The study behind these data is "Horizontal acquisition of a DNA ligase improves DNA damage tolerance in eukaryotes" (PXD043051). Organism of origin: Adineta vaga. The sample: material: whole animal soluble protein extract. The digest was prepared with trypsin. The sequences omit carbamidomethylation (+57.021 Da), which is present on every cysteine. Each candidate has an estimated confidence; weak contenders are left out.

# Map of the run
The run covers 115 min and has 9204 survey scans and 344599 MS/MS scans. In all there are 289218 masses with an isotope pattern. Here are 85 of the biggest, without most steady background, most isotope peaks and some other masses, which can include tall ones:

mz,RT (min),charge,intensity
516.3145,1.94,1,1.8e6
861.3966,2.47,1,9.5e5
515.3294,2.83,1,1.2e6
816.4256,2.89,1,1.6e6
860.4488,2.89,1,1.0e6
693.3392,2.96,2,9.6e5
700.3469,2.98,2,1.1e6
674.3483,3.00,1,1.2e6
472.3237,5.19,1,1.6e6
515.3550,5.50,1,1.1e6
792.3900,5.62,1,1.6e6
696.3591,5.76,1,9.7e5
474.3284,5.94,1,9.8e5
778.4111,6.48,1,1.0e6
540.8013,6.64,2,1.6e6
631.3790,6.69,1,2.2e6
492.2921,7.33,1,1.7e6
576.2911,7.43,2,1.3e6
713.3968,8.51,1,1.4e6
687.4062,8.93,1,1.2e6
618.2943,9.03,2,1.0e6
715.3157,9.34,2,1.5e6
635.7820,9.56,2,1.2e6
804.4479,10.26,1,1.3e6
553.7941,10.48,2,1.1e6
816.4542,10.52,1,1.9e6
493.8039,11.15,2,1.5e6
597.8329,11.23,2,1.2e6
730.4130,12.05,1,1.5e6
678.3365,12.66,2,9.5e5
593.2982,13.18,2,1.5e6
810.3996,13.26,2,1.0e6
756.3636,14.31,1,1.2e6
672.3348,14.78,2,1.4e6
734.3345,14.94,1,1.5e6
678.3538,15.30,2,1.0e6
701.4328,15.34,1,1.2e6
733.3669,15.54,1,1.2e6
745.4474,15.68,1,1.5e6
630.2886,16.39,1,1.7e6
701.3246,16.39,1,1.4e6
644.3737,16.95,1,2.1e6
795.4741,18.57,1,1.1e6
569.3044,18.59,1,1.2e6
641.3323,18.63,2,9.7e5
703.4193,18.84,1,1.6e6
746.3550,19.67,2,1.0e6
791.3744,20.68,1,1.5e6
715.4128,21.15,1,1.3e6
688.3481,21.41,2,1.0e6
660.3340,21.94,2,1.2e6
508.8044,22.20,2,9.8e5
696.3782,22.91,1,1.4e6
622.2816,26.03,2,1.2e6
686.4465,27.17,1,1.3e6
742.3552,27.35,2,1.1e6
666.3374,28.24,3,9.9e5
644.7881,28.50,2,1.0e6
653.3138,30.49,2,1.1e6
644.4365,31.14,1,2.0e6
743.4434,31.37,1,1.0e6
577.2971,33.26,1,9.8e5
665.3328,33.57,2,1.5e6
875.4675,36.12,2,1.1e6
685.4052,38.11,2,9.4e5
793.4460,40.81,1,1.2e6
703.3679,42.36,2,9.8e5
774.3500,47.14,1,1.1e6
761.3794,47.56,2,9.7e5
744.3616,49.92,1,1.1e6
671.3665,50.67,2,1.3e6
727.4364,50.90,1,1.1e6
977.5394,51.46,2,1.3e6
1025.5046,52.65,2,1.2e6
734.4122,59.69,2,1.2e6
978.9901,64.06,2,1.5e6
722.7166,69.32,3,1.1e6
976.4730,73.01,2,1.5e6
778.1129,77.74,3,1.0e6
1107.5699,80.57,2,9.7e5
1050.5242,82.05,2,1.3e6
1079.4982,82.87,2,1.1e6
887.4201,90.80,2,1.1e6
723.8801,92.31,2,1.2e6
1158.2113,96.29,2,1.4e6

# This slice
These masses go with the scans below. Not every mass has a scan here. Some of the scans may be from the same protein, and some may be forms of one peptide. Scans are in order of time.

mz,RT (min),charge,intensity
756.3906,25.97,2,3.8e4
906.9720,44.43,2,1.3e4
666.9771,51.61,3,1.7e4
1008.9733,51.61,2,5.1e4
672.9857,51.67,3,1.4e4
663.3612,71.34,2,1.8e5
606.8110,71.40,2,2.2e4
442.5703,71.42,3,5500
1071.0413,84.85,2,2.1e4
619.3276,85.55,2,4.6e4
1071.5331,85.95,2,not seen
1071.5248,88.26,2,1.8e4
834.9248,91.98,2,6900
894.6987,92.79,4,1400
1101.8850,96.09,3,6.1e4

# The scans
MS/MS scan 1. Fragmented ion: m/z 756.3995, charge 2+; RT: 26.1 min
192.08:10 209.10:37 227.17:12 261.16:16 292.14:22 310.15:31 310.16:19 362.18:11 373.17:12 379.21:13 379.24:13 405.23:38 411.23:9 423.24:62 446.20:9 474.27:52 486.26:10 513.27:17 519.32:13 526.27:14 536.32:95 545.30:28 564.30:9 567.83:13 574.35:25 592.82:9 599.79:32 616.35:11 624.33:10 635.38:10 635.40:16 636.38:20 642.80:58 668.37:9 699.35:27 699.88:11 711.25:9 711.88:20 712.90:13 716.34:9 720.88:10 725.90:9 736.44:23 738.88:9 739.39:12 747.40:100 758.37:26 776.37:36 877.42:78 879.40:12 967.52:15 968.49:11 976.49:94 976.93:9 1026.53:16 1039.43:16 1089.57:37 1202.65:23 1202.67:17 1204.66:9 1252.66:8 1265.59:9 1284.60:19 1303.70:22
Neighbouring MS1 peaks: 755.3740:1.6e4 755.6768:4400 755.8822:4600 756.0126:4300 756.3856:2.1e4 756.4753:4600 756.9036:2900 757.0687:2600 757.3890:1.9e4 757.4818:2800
Marked peaks: 209.10: b2; 227.17: int. LI; 261.16: y2; 292.14: b3-H2O; 310.15: b3; 405.23: b4-H2O; 423.24: b4; 474.27: y5; 536.32: b5; 545.30: y6; 592.82: y12-H2O^2+; 616.35: y7; 635.40: b6; 711.88: y14-H2O^2+; 720.88: y14^2+; 736.44: b7; 747.40: prec-H2O^2+; 776.37: y8; 877.42: y9; 967.52: b9; 976.49: y10; 1089.57: y11; 1202.65: y12; 1303.70: y13
Proposed peptide: AHTLIVTCAAGGVNK (prob. 99%)

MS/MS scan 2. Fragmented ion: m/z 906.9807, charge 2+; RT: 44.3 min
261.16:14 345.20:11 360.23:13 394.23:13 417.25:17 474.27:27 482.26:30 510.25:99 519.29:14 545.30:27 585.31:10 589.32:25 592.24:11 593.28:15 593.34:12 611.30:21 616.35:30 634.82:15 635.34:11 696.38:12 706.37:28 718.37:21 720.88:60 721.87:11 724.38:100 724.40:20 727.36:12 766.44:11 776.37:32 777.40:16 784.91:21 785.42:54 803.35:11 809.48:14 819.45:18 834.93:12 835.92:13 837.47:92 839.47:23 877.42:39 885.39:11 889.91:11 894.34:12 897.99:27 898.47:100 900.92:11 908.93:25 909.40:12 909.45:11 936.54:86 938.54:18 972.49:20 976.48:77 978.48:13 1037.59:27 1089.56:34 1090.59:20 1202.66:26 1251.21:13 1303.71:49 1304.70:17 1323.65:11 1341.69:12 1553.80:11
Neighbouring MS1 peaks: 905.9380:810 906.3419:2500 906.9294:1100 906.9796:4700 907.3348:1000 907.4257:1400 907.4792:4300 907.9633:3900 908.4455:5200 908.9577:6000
Relative to scan 1, this peptide measures about 301.16 Da heavier. Shared peaks include scan 1's y7, y8, y9, y10, y11, y12, y13 and y14^2+. Shifted by that mass: scan 1's b3 to 611.30 (b6 here), b5 to 837.47 (b8 here), b6 to 936.54 (b9 here), b7 to 1037.59 (b10 here).
Marked peaks: 261.16: y2; 360.23: y3; 417.25: y4; 474.27: y5; 482.26: a5; 510.25: b5; 519.29: b10^2+; 545.30: y6; 593.28: b6-H2O; 611.30: b6; 616.35: y7; 634.82: b12^2+; 696.38: a7; 706.37: b7-H2O; 718.37: b15-H2O^2+; 720.88: y14^2+; 724.38: b7; 727.36: b15^2+; 776.37: y8; 784.91: y16^2+; 819.45: b8-H2O; 837.47: b8; 877.42: y9; 897.99: prec-H2O^2+; 898.47: prec-NH3^2+; 936.54: b9; 976.48: y10; 1037.59: b10; 1089.56: y11; 1202.66: y12; 1303.71: y13
Proposed peptide: MLGAHTLIVTCAAGGVNK (prob. 99%)

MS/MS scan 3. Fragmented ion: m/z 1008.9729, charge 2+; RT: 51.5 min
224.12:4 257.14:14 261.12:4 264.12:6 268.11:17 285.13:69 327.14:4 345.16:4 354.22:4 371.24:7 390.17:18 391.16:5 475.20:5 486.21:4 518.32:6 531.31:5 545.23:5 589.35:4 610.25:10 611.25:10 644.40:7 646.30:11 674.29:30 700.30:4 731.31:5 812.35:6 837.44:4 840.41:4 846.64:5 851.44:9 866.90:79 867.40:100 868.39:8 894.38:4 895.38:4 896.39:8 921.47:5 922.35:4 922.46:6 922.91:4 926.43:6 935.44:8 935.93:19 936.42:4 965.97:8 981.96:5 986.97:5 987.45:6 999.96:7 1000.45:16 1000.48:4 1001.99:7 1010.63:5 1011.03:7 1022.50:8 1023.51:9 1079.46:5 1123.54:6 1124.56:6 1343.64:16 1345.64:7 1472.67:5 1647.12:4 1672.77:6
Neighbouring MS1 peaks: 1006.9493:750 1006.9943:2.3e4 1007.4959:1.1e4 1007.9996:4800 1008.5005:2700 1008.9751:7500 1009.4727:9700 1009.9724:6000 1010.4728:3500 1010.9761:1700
Marked peaks: 257.14: a2; 261.12: int. PY; 285.13: b2; 354.22: y3-NH3; 371.24: y3; 390.17: int. PYE; 589.35: y5; 610.25: int. PYEGY; 646.30: a5; 674.29: b5; 731.31: b6; 866.90: y15^2+; 867.40: y15^2+ isotope; 894.38: b7; 895.38: b7 isotope; 921.47: y8; 926.43: y16-H2O^2+; 935.44: y16^2+; 999.96: prec-H2O^2+; 1000.45: prec-NH3^2+; 1022.50: y9; 1023.51: y9 isotope; 1123.54: y10; 1343.64: y12; 1472.67: y13
Proposed peptide: FHPYEGYTTATCAFPVR (prob. 99%)

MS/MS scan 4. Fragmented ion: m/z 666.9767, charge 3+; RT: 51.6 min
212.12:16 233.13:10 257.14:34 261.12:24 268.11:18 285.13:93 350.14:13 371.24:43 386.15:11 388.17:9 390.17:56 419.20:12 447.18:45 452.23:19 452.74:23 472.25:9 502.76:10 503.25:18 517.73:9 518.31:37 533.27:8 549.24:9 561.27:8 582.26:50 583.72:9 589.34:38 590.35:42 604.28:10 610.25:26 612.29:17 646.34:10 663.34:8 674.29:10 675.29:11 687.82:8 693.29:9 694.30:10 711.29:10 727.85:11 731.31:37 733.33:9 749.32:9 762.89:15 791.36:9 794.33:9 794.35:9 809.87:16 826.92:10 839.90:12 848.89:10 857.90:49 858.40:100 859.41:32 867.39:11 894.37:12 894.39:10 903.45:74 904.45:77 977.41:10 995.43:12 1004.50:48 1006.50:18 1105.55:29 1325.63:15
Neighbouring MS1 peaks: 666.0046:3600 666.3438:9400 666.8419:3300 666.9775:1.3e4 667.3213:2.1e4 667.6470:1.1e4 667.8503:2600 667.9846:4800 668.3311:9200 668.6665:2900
Relative to scan 3, this peptide measures about 18.02 Da lighter. The peaks in common include that scan's b2, b5, b6, b7, y3 and y5. Shifted by that mass, divided by the ion's charge: scan 3's y8 to 903.45, y9 to 1004.50, y12 to 1325.63, y15^2+ to 857.90.
Marked peaks: 233.13: int. PY-CO; 257.14: a2; 261.12: int. PY; 285.13: b2; 350.14: int. YEG; 371.24: y3; 390.17: int. PYE; 452.23: y8^2+; 502.76: y9^2+; 518.31: y4; 589.34: y5; 610.25: int. PYEGY; 674.29: b5; 727.85: y13^2+; 731.31: b6; 848.89: y15-H2O^2+; 857.90: y15^2+; 858.40: y15^2+ isotope; 894.37: b7; 903.45: y8; 904.45: y8 isotope; 977.41: b8-H2O; 995.43: b8; 1004.50: y9; 1105.55: y10; 1325.63: y12
Proposed peptide: FHPYEGYTTAT[-18.0106]CAFPVR (prob. 85%); another sequence or form (prob. 15%)

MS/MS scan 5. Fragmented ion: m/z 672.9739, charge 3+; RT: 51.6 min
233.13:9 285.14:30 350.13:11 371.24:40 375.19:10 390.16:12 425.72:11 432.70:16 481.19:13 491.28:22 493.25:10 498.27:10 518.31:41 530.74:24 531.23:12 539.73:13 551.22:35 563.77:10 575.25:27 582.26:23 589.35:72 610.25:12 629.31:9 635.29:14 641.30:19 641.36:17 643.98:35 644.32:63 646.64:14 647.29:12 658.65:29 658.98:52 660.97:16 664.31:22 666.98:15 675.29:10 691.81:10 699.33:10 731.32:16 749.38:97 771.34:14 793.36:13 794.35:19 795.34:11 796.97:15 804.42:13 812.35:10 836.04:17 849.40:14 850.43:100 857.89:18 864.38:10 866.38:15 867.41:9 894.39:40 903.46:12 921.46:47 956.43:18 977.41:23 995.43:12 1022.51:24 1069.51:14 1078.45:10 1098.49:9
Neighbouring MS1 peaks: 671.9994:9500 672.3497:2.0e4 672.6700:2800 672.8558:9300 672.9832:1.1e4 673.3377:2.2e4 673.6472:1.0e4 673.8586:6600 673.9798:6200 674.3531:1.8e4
The same neutral mass as scan 3, in a different charge state and at about the same time. Shared peaks include scan 3's b2, b6, b7, y3, y5, y8 and y9.
Marked peaks: 285.14: b2; 350.13: int. YEG; 371.24: y3; 375.19: y6^2+; 425.72: y7^2+; 518.31: y4; 539.73: b9-H2O^2+; 575.25: b10-H2O^2+; 589.35: y5; 610.25: int. PYEGY; 666.98: prec-H2O^3+; 731.32: b6; 749.38: y6; 850.43: y7; 857.89: y15-H2O^2+; 866.38: a7; 894.39: b7; 903.46: y8-H2O; 921.46: y8; 977.41: b8-H2O; 995.43: b8; 1022.51: y9; 1078.45: b9-H2O
Proposed peptide: FHPYEGYTTATCAFPVR (prob. 90%)

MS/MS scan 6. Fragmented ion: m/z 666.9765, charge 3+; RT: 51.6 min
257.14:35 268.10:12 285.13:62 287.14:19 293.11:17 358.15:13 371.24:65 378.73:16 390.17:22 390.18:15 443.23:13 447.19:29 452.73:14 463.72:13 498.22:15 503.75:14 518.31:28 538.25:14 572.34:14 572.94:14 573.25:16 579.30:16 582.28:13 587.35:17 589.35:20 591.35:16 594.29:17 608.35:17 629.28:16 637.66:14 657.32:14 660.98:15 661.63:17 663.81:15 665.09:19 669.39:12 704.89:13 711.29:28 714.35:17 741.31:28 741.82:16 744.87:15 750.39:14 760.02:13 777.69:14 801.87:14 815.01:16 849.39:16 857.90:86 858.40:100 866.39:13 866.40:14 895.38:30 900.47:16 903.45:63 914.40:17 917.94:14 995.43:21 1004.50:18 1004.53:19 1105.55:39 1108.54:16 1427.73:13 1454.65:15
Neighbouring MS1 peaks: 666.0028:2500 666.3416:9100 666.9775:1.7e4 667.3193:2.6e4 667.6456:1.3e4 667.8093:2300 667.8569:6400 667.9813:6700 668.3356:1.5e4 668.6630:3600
Same precursor as scan 4 and at about the same time. Shared peaks include that scan's b8, y3, y4, y5, y8, y9, y10 and y15^2+.
Marked peaks: 257.14: a2; 285.13: b2; 371.24: y3; 390.17: int. PYE; 443.23: y8-H2O^2+; 447.19: int. PYEG; 498.22: b8^2+; 518.31: y4; 589.35: y5; 660.98: prec-H2O^3+; 741.31: b13^2+; 849.39: y15-NH3^2+; 857.90: y15^2+; 858.40: y15^2+ isotope; 903.45: y8; 995.43: b8; 1004.50: y9; 1105.55: y10
Proposed peptide: FHPYEGYTTAT[-18.0106]CAFPVR (prob. 85%); another sequence or form (prob. 15%)

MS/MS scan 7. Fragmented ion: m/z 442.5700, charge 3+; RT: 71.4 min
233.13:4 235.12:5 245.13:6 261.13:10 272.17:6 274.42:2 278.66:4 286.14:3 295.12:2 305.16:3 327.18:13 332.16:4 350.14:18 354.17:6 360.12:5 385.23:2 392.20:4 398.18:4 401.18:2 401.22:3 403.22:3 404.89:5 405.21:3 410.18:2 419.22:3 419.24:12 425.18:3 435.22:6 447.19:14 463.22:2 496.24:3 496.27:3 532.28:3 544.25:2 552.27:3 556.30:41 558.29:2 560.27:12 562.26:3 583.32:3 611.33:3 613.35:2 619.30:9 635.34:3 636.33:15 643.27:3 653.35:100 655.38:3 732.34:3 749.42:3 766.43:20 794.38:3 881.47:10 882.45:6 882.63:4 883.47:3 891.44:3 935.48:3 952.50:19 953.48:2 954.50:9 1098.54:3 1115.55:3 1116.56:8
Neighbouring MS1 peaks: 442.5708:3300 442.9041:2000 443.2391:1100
Marked peaks: 235.12: int. PH; 245.13: int. FP; 272.17: y2; 278.66: y4^2+; 327.18: y5^2+; 332.16: int. PYA; 350.14: int. YAD; 419.24: y3; 447.19: int. PYAD; 463.22: int. YADI; 532.28: a5; 556.30: y4; 558.29: y9^2+; 560.27: b5; 636.33: y5-NH3; 653.35: y5; 749.42: y6-NH3; 766.43: y6; 881.47: y7; 935.48: y8-NH3; 952.50: y8; 1098.54: y9-NH3; 1115.55: y9
Proposed peptide: IPYADIPHFPR (prob. 99%)

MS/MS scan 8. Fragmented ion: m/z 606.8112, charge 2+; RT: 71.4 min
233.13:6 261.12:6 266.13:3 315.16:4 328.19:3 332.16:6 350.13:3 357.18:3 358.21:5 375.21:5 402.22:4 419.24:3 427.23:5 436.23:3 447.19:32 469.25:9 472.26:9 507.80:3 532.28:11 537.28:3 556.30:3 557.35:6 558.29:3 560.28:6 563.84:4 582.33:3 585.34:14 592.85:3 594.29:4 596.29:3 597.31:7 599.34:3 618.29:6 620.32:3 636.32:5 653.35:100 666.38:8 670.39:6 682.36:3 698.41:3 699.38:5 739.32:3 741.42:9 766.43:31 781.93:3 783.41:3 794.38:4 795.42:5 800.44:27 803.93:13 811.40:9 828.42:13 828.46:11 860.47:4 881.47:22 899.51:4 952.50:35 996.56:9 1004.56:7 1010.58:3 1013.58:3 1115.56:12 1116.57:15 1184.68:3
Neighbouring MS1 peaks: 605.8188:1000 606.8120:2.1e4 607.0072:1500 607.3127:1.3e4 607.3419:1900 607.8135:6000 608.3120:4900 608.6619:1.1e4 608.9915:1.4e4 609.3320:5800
Relative to scan 7, the neutral mass is about 113.08 Da lighter. The two peak together, so the shorter may have broken off the longer in the ion source. Recurring here: scan 7's y3, y4, y5, y6, y7, y8, y9 and y9^2+. Shifted by that mass: that scan's b5 to 447.19 (b4 here).
Marked peaks: 233.13: a2; 261.12: b2; 332.16: b3; 350.13: int. YAD; 375.21: y6-NH3^2+; 402.22: y3-NH3; 419.24: y3; 447.19: b4; 532.28: a5; 556.30: y4; 558.29: y9^2+; 560.28: b5; 636.32: y5-NH3; 653.35: y5; 766.43: y6; 794.38: b7; 881.47: y7; 952.50: y8; 1115.56: y9; 1116.57: y9 isotope
Proposed peptide: PYADIPHFPR (prob. 99%)

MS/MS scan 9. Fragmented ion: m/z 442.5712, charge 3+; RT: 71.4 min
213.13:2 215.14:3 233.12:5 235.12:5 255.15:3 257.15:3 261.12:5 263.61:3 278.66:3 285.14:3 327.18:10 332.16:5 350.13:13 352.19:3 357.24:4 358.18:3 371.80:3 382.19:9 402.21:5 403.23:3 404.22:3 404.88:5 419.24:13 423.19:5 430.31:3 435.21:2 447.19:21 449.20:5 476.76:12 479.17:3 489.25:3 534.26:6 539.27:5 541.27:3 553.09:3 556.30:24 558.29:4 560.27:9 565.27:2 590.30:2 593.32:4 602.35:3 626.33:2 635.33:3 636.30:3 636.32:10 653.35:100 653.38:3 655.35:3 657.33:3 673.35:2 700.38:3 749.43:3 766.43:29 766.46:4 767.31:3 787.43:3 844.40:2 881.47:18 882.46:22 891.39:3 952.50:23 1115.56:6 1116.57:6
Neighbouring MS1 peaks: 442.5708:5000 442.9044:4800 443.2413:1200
Same precursor as scan 7 and at about the same time. Recurring here: scan 7's y4^2+, y5, y5^2+, y6, y7, y8, y9 and y9^2+.
Marked peaks: 235.12: int. PH; 255.15: y2-NH3; 261.12: int. PY; 278.66: y4^2+; 285.14: int. HF; 327.18: y5^2+; 332.16: int. PYA; 350.13: int. YAD; 382.19: int. PHF; 402.21: y3-NH3; 419.24: y3; 447.19: int. PYAD; 476.76: y8^2+; 539.27: y4-NH3; 556.30: y4; 558.29: y9^2+; 560.27: b5; 636.32: y5-NH3; 653.35: y5; 655.35: b6-H2O; 657.33: int. PYADIP; 673.35: b6; 766.43: y6; 881.47: y7; 952.50: y8; 1115.56: y9; 1116.57: y9 isotope
Proposed peptide: IPYADIPHFPR (prob. 99%)

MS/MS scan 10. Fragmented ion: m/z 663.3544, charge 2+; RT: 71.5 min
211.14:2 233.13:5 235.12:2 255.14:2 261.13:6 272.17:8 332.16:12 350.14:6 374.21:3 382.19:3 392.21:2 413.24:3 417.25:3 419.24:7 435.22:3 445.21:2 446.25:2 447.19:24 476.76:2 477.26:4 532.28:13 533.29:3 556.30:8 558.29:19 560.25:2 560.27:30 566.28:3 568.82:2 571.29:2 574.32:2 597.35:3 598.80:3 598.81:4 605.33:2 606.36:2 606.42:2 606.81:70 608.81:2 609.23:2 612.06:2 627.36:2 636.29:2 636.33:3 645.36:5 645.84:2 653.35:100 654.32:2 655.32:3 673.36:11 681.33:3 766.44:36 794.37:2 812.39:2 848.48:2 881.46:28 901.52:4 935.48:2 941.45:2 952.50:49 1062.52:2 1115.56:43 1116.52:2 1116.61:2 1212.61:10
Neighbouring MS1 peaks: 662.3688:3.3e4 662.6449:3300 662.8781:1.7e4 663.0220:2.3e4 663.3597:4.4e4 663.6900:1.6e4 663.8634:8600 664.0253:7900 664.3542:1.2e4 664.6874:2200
The same neutral mass as scan 9, at another charge and at about the same time. Recurring here: scan 9's y4, y5, y6, y7, y8, y8^2+, y9 and y9^2+.
Marked peaks: 211.14: b2; 255.14: y2-NH3; 261.13: int. PY; 272.17: y2; 332.16: int. PYA; 374.21: b3; 382.19: int. PHF; 419.24: y3; 447.19: int. PYAD; 476.76: y8^2+; 532.28: a5; 556.30: y4; 558.29: y9^2+; 560.27: b5; 606.81: y10^2+; 636.33: y5-NH3; 645.36: a6; 653.35: y5; 673.36: b6; 766.44: y6; 881.46: y7; 935.48: y8-NH3; 952.50: y8; 1115.56: y9; 1212.61: y10
Proposed peptide: IPYADIPHFPR (prob. 99%)

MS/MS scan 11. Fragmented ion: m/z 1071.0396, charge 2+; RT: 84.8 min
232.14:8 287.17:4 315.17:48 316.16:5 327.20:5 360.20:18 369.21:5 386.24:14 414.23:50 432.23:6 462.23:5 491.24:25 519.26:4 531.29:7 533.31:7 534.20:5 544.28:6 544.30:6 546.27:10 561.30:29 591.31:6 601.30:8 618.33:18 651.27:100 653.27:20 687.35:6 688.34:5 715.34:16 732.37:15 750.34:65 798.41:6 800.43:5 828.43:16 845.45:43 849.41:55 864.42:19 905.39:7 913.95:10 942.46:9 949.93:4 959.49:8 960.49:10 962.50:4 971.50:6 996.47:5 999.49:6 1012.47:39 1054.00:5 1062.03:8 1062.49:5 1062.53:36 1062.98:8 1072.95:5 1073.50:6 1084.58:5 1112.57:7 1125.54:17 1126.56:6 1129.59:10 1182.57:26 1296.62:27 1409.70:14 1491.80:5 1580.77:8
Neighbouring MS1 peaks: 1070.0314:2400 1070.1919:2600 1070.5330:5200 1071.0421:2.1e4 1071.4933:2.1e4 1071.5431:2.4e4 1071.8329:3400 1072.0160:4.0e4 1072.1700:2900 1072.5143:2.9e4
Marked peaks: 232.14: y2; 287.17: a3; 315.17: b3; 327.20: int. NLV; 360.20: y3; 414.23: b4; 432.23: int. FGNL; 491.24: y4; 533.31: a5; 544.28: b5-NH3; 561.30: b5; 601.30: b6-NH3; 618.33: b6; 651.27: y5; 715.34: b7-NH3; 732.37: b7; 750.34: y6; 828.43: b8-NH3; 845.45: b8; 849.41: y7; 864.42: y15^2+; 913.95: y16^2+; 942.46: b9-NH3; 959.49: b9; 999.49: b10-NH3; 1012.47: y8; 1062.03: prec-H2O^2+; 1062.53: prec-NH3^2+; 1112.57: b11-NH3; 1129.59: b11; 1182.57: y10; 1296.62: y11; 1409.70: y12; 1580.77: y14
Proposed peptide: SNLVFGNLNGLYVVCMQGR (prob. 99%)

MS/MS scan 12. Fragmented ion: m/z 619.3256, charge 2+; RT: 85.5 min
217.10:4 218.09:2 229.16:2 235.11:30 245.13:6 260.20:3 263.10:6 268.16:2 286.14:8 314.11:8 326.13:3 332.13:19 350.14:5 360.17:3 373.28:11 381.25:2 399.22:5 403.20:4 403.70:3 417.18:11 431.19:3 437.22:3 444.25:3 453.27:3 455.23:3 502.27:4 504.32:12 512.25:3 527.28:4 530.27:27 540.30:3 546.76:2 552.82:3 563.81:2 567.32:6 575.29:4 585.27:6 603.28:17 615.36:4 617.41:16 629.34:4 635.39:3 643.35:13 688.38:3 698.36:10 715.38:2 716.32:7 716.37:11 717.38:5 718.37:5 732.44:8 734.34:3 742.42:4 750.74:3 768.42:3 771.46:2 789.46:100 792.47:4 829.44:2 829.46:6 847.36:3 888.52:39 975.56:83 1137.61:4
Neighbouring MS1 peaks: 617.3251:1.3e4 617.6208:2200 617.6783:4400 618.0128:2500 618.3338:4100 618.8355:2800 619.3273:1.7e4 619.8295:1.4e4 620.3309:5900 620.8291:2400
Marked peaks: 235.11: a2; 245.13: int. IM; 260.20: y2; 263.10: b2; 286.14: int. GDI; 332.13: b3-H2O; 350.14: b3; 373.28: y3; 417.18: int. GDIM; 431.19: b4-H2O; 504.32: y4; 552.82: y10-H2O^2+; 617.41: y5; 716.32: b7-H2O; 732.44: y6; 734.34: b7; 789.46: y7; 888.52: y8; 975.56: y9
Proposed peptide: DFSVGDIMLIK (prob. 99%)

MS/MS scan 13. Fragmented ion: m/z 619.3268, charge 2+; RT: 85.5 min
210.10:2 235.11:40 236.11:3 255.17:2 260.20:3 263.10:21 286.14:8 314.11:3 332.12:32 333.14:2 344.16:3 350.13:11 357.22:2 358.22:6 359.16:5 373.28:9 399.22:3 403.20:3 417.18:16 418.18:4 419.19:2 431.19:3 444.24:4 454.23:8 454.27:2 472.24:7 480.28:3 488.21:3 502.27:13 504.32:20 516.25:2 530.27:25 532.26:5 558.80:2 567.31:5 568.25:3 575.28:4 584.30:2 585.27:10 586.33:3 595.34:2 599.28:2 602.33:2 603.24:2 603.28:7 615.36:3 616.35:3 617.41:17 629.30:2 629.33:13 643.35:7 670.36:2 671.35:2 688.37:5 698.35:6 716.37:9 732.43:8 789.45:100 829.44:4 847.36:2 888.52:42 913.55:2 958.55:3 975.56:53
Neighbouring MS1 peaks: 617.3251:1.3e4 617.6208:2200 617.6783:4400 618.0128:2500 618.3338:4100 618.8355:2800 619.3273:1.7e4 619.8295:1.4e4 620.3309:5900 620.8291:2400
Same precursor as scan 12 and at about the same time. Recurring here: that scan's y2, y3, y4, y5, y6, y7, y8 and y9.
Marked peaks: 235.11: a2; 260.20: y2; 263.10: b2; 286.14: int. GDI; 332.12: b3-H2O; 350.13: b3; 358.22: int. IML; 373.28: y3; 417.18: int. GDIM; 431.19: b4-H2O; 488.21: b5-H2O; 504.32: y4; 603.24: b6-H2O; 617.41: y5; 732.43: y6; 789.45: y7; 847.36: b8-H2O; 888.52: y8; 975.56: y9
Proposed peptide: DFSVGDIMLIK (prob. 99%)

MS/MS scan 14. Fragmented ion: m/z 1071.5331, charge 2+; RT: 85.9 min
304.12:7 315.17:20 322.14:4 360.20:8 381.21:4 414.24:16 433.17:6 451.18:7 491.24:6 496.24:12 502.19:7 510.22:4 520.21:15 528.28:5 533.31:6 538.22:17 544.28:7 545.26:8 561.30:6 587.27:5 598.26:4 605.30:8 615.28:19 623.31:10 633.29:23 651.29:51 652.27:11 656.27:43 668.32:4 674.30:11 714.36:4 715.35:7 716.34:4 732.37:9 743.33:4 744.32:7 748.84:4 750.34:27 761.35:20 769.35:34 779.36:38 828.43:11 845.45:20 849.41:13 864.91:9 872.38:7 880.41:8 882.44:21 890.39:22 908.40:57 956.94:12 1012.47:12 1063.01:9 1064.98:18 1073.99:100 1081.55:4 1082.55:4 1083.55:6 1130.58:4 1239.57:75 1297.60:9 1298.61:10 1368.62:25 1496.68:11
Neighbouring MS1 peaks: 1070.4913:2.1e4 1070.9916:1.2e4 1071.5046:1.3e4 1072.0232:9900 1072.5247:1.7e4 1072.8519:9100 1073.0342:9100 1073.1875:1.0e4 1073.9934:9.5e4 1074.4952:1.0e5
Against scan 11, this peptide measures about 0.99 Da heavier. The peaks in common include that scan's b5, b7, b8, y3, y4, y6, y7 and y8. Shifted by that mass, divided by the ion's charge: that scan's b11 to 1130.58, y11 to 1297.60, y15^2+ to 864.91.
Marked peaks: 315.17: b3; 360.20: y3; 414.24: b4; 491.24: y4; 533.31: a5; 544.28: b5-NH3; 561.30: b5; 714.36: b7-H2O; 732.37: b7; 750.34: y6; 828.43: b8-NH3; 845.45: b8; 849.41: y7; 864.91: y15^2+; 1012.47: y8; 1063.01: prec-NH3^2+; 1130.58: b11; 1297.60: y11; 1298.61: y11 isotope
Proposed peptide: SNLVFGNLN[+0.9840]GLYVVCMQGR (prob. 98%)

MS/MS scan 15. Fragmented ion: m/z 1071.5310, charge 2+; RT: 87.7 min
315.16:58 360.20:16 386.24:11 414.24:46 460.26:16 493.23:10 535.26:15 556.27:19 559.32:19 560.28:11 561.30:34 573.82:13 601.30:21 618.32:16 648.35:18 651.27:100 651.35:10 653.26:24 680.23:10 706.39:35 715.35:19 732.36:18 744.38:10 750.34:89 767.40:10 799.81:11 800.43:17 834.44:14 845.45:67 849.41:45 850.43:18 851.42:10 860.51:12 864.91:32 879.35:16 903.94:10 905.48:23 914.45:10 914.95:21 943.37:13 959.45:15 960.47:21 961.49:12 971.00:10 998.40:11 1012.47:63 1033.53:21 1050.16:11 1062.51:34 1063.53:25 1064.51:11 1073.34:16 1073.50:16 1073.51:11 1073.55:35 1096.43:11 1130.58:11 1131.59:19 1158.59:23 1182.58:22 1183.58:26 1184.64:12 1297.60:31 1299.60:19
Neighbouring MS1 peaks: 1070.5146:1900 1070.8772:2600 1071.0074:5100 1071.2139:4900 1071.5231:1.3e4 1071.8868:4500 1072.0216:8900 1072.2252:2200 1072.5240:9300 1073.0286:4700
The same precursor as scan 14, but 2 min later. The peaks in common include scan 14's b8, b11, y3, y6, y7, y8, y11 and y15^2+.
Marked peaks: 315.16: b3; 360.20: y3; 386.24: a4; 414.24: b4; 561.30: b5; 601.30: b6-NH3; 618.32: b6; 651.27: y5; 715.35: b7-NH3; 732.36: b7; 750.34: y6; 845.45: b8; 849.41: y7; 864.91: y15^2+; 914.45: y16^2+; 914.95: y16^2+ isotope; 971.00: y17^2+; 1012.47: y8; 1130.58: b11; 1182.58: y10; 1183.58: y10 isotope; 1297.60: y11
Proposed peptide: SNLVFGNLN[+0.9840]GLYVVCMQGR (prob. 99%)

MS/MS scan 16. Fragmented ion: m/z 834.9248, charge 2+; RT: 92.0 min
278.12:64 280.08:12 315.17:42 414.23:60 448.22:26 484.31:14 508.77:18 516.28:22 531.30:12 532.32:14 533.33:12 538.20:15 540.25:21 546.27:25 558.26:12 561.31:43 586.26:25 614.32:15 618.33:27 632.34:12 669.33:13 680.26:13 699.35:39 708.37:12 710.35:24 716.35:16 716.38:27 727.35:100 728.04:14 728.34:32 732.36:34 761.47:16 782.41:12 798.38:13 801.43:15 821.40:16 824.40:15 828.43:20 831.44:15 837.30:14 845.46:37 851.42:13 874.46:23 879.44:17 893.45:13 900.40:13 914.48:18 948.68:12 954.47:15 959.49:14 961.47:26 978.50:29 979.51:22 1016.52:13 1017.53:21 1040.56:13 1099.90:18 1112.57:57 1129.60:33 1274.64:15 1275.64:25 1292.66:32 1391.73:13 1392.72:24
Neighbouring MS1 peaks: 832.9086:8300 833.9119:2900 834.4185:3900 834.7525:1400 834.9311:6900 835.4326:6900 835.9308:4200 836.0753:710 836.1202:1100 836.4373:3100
Compared with scan 11, this peptide measures about 472.23 Da lighter. Shared peaks include scan 11's b3, b4, b5, b6, b7, b8, b9 and b11. Shifted by that mass: scan 11's y8 to 540.25 (y4 here), y10 to 710.35 (y6 here), y11 to 824.40 (y7 here).
Marked peaks: 278.12: y2; 315.17: b3; 414.23: b4; 448.22: int. NGLY; 540.25: y4; 561.31: b5; 618.33: b6; 710.35: y6; 732.36: b7; 824.40: y7; 828.43: b8-NH3; 845.46: b8; 959.49: b9; 1016.52: b10; 1112.57: b11-NH3; 1129.60: b11; 1274.64: b12-H2O; 1275.64: b12-NH3; 1292.66: b12; 1391.73: b13
Proposed peptide: SNLVFGNLNGLYVVC (prob. 99%)

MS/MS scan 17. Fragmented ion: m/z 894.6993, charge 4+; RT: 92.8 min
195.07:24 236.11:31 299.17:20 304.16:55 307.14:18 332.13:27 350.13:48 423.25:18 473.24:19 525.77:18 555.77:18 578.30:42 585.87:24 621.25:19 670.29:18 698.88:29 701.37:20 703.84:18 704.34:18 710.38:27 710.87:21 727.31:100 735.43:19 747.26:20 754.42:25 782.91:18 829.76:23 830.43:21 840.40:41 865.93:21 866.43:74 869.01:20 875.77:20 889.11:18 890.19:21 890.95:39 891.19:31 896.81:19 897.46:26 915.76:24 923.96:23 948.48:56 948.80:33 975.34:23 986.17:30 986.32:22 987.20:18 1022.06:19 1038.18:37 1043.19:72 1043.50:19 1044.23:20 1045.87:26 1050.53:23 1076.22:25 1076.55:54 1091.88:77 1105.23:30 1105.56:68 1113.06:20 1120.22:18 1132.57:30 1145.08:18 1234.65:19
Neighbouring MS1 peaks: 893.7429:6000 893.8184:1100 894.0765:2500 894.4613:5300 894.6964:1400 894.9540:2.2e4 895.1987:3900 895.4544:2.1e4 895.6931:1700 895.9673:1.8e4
Marked peaks: 299.17: int. NLA; 304.16: y2; 332.13: b3-H2O; 350.13: b3; 473.24: int. DIML; 525.77: y9^2+; 621.25: b6; 670.29: y5; 703.84: y13^2+; 704.34: y13^2+ isotope; 727.31: y6; 840.40: y7; 865.93: y16^2+; 890.19: prec-H2O^4+; 1043.19: y28^3+; 1050.53: y9; 1076.22: y29^3+; 1076.55: b19-H2O^2+; 1105.23: y30^3+; 1105.56: y30^3+ isotope
Proposed peptide: DFSVGDIMLIKDHLNFPNLAGNNPLIGHNDER (prob. 90%)

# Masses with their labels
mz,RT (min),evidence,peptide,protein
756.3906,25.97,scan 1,AHTLIVTCAAGGVNK,Purine nucleoside phosphorylase (A0A814RNK1)
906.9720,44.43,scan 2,MLGAHTLIVTCAAGGVNK,Purine nucleoside phosphorylase (A0A814RNK1)
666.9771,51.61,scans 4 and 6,FHPYEGYTTAT[-18.0106]CAFPVR,Purine nucleoside phosphorylase (A0A814RNK1)
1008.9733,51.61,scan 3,FHPYEGYTTATCAFPVR,Purine nucleoside phosphorylase (A0A814RNK1)
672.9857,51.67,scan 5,FHPYEGYTTATCAFPVR,Purine nucleoside phosphorylase (A0A814RNK1)
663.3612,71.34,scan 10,IPYADIPHFPR,Purine nucleoside phosphorylase (A0A814RNK1)
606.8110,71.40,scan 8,PYADIPHFPR,Purine nucleoside phosphorylase (A0A814RNK1)
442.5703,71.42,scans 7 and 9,IPYADIPHFPR,Purine nucleoside phosphorylase (A0A814RNK1)
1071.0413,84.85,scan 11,SNLVFGNLNGLYVVCMQGR,Purine nucleoside phosphorylase (A0A814RNK1)
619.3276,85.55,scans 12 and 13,DFSVGDIMLIK,Purine nucleoside phosphorylase (A0A814RNK1)
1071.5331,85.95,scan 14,SNLVFGNLN[+0.9840]GLYVVCMQGR,Purine nucleoside phosphorylase (A0A814RNK1)
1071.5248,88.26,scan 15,SNLVFGNLN[+0.9840]GLYVVCMQGR,Purine nucleoside phosphorylase (A0A814RNK1)
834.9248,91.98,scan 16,SNLVFGNLNGLYVVC,Purine nucleoside phosphorylase (A0A814RNK1)
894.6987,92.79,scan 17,DFSVGDIMLIKDHLNFPNLAGNNPLIGHNDER,Purine nucleoside phosphorylase (A0A814RNK1)
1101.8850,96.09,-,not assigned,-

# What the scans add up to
- Scans 1, 2, 3, 4, 5, 6, 7, 8, 9, 10, 11, 12, 13, 14, 15, 16 and 17: 9 peptides of Purine nucleoside phosphorylase (XAT740_LOCUS20147, A0A814RNK1, Adineta ricciae). These scans cover residues 695-705, 713-748 and 752-801 of its 936 residues.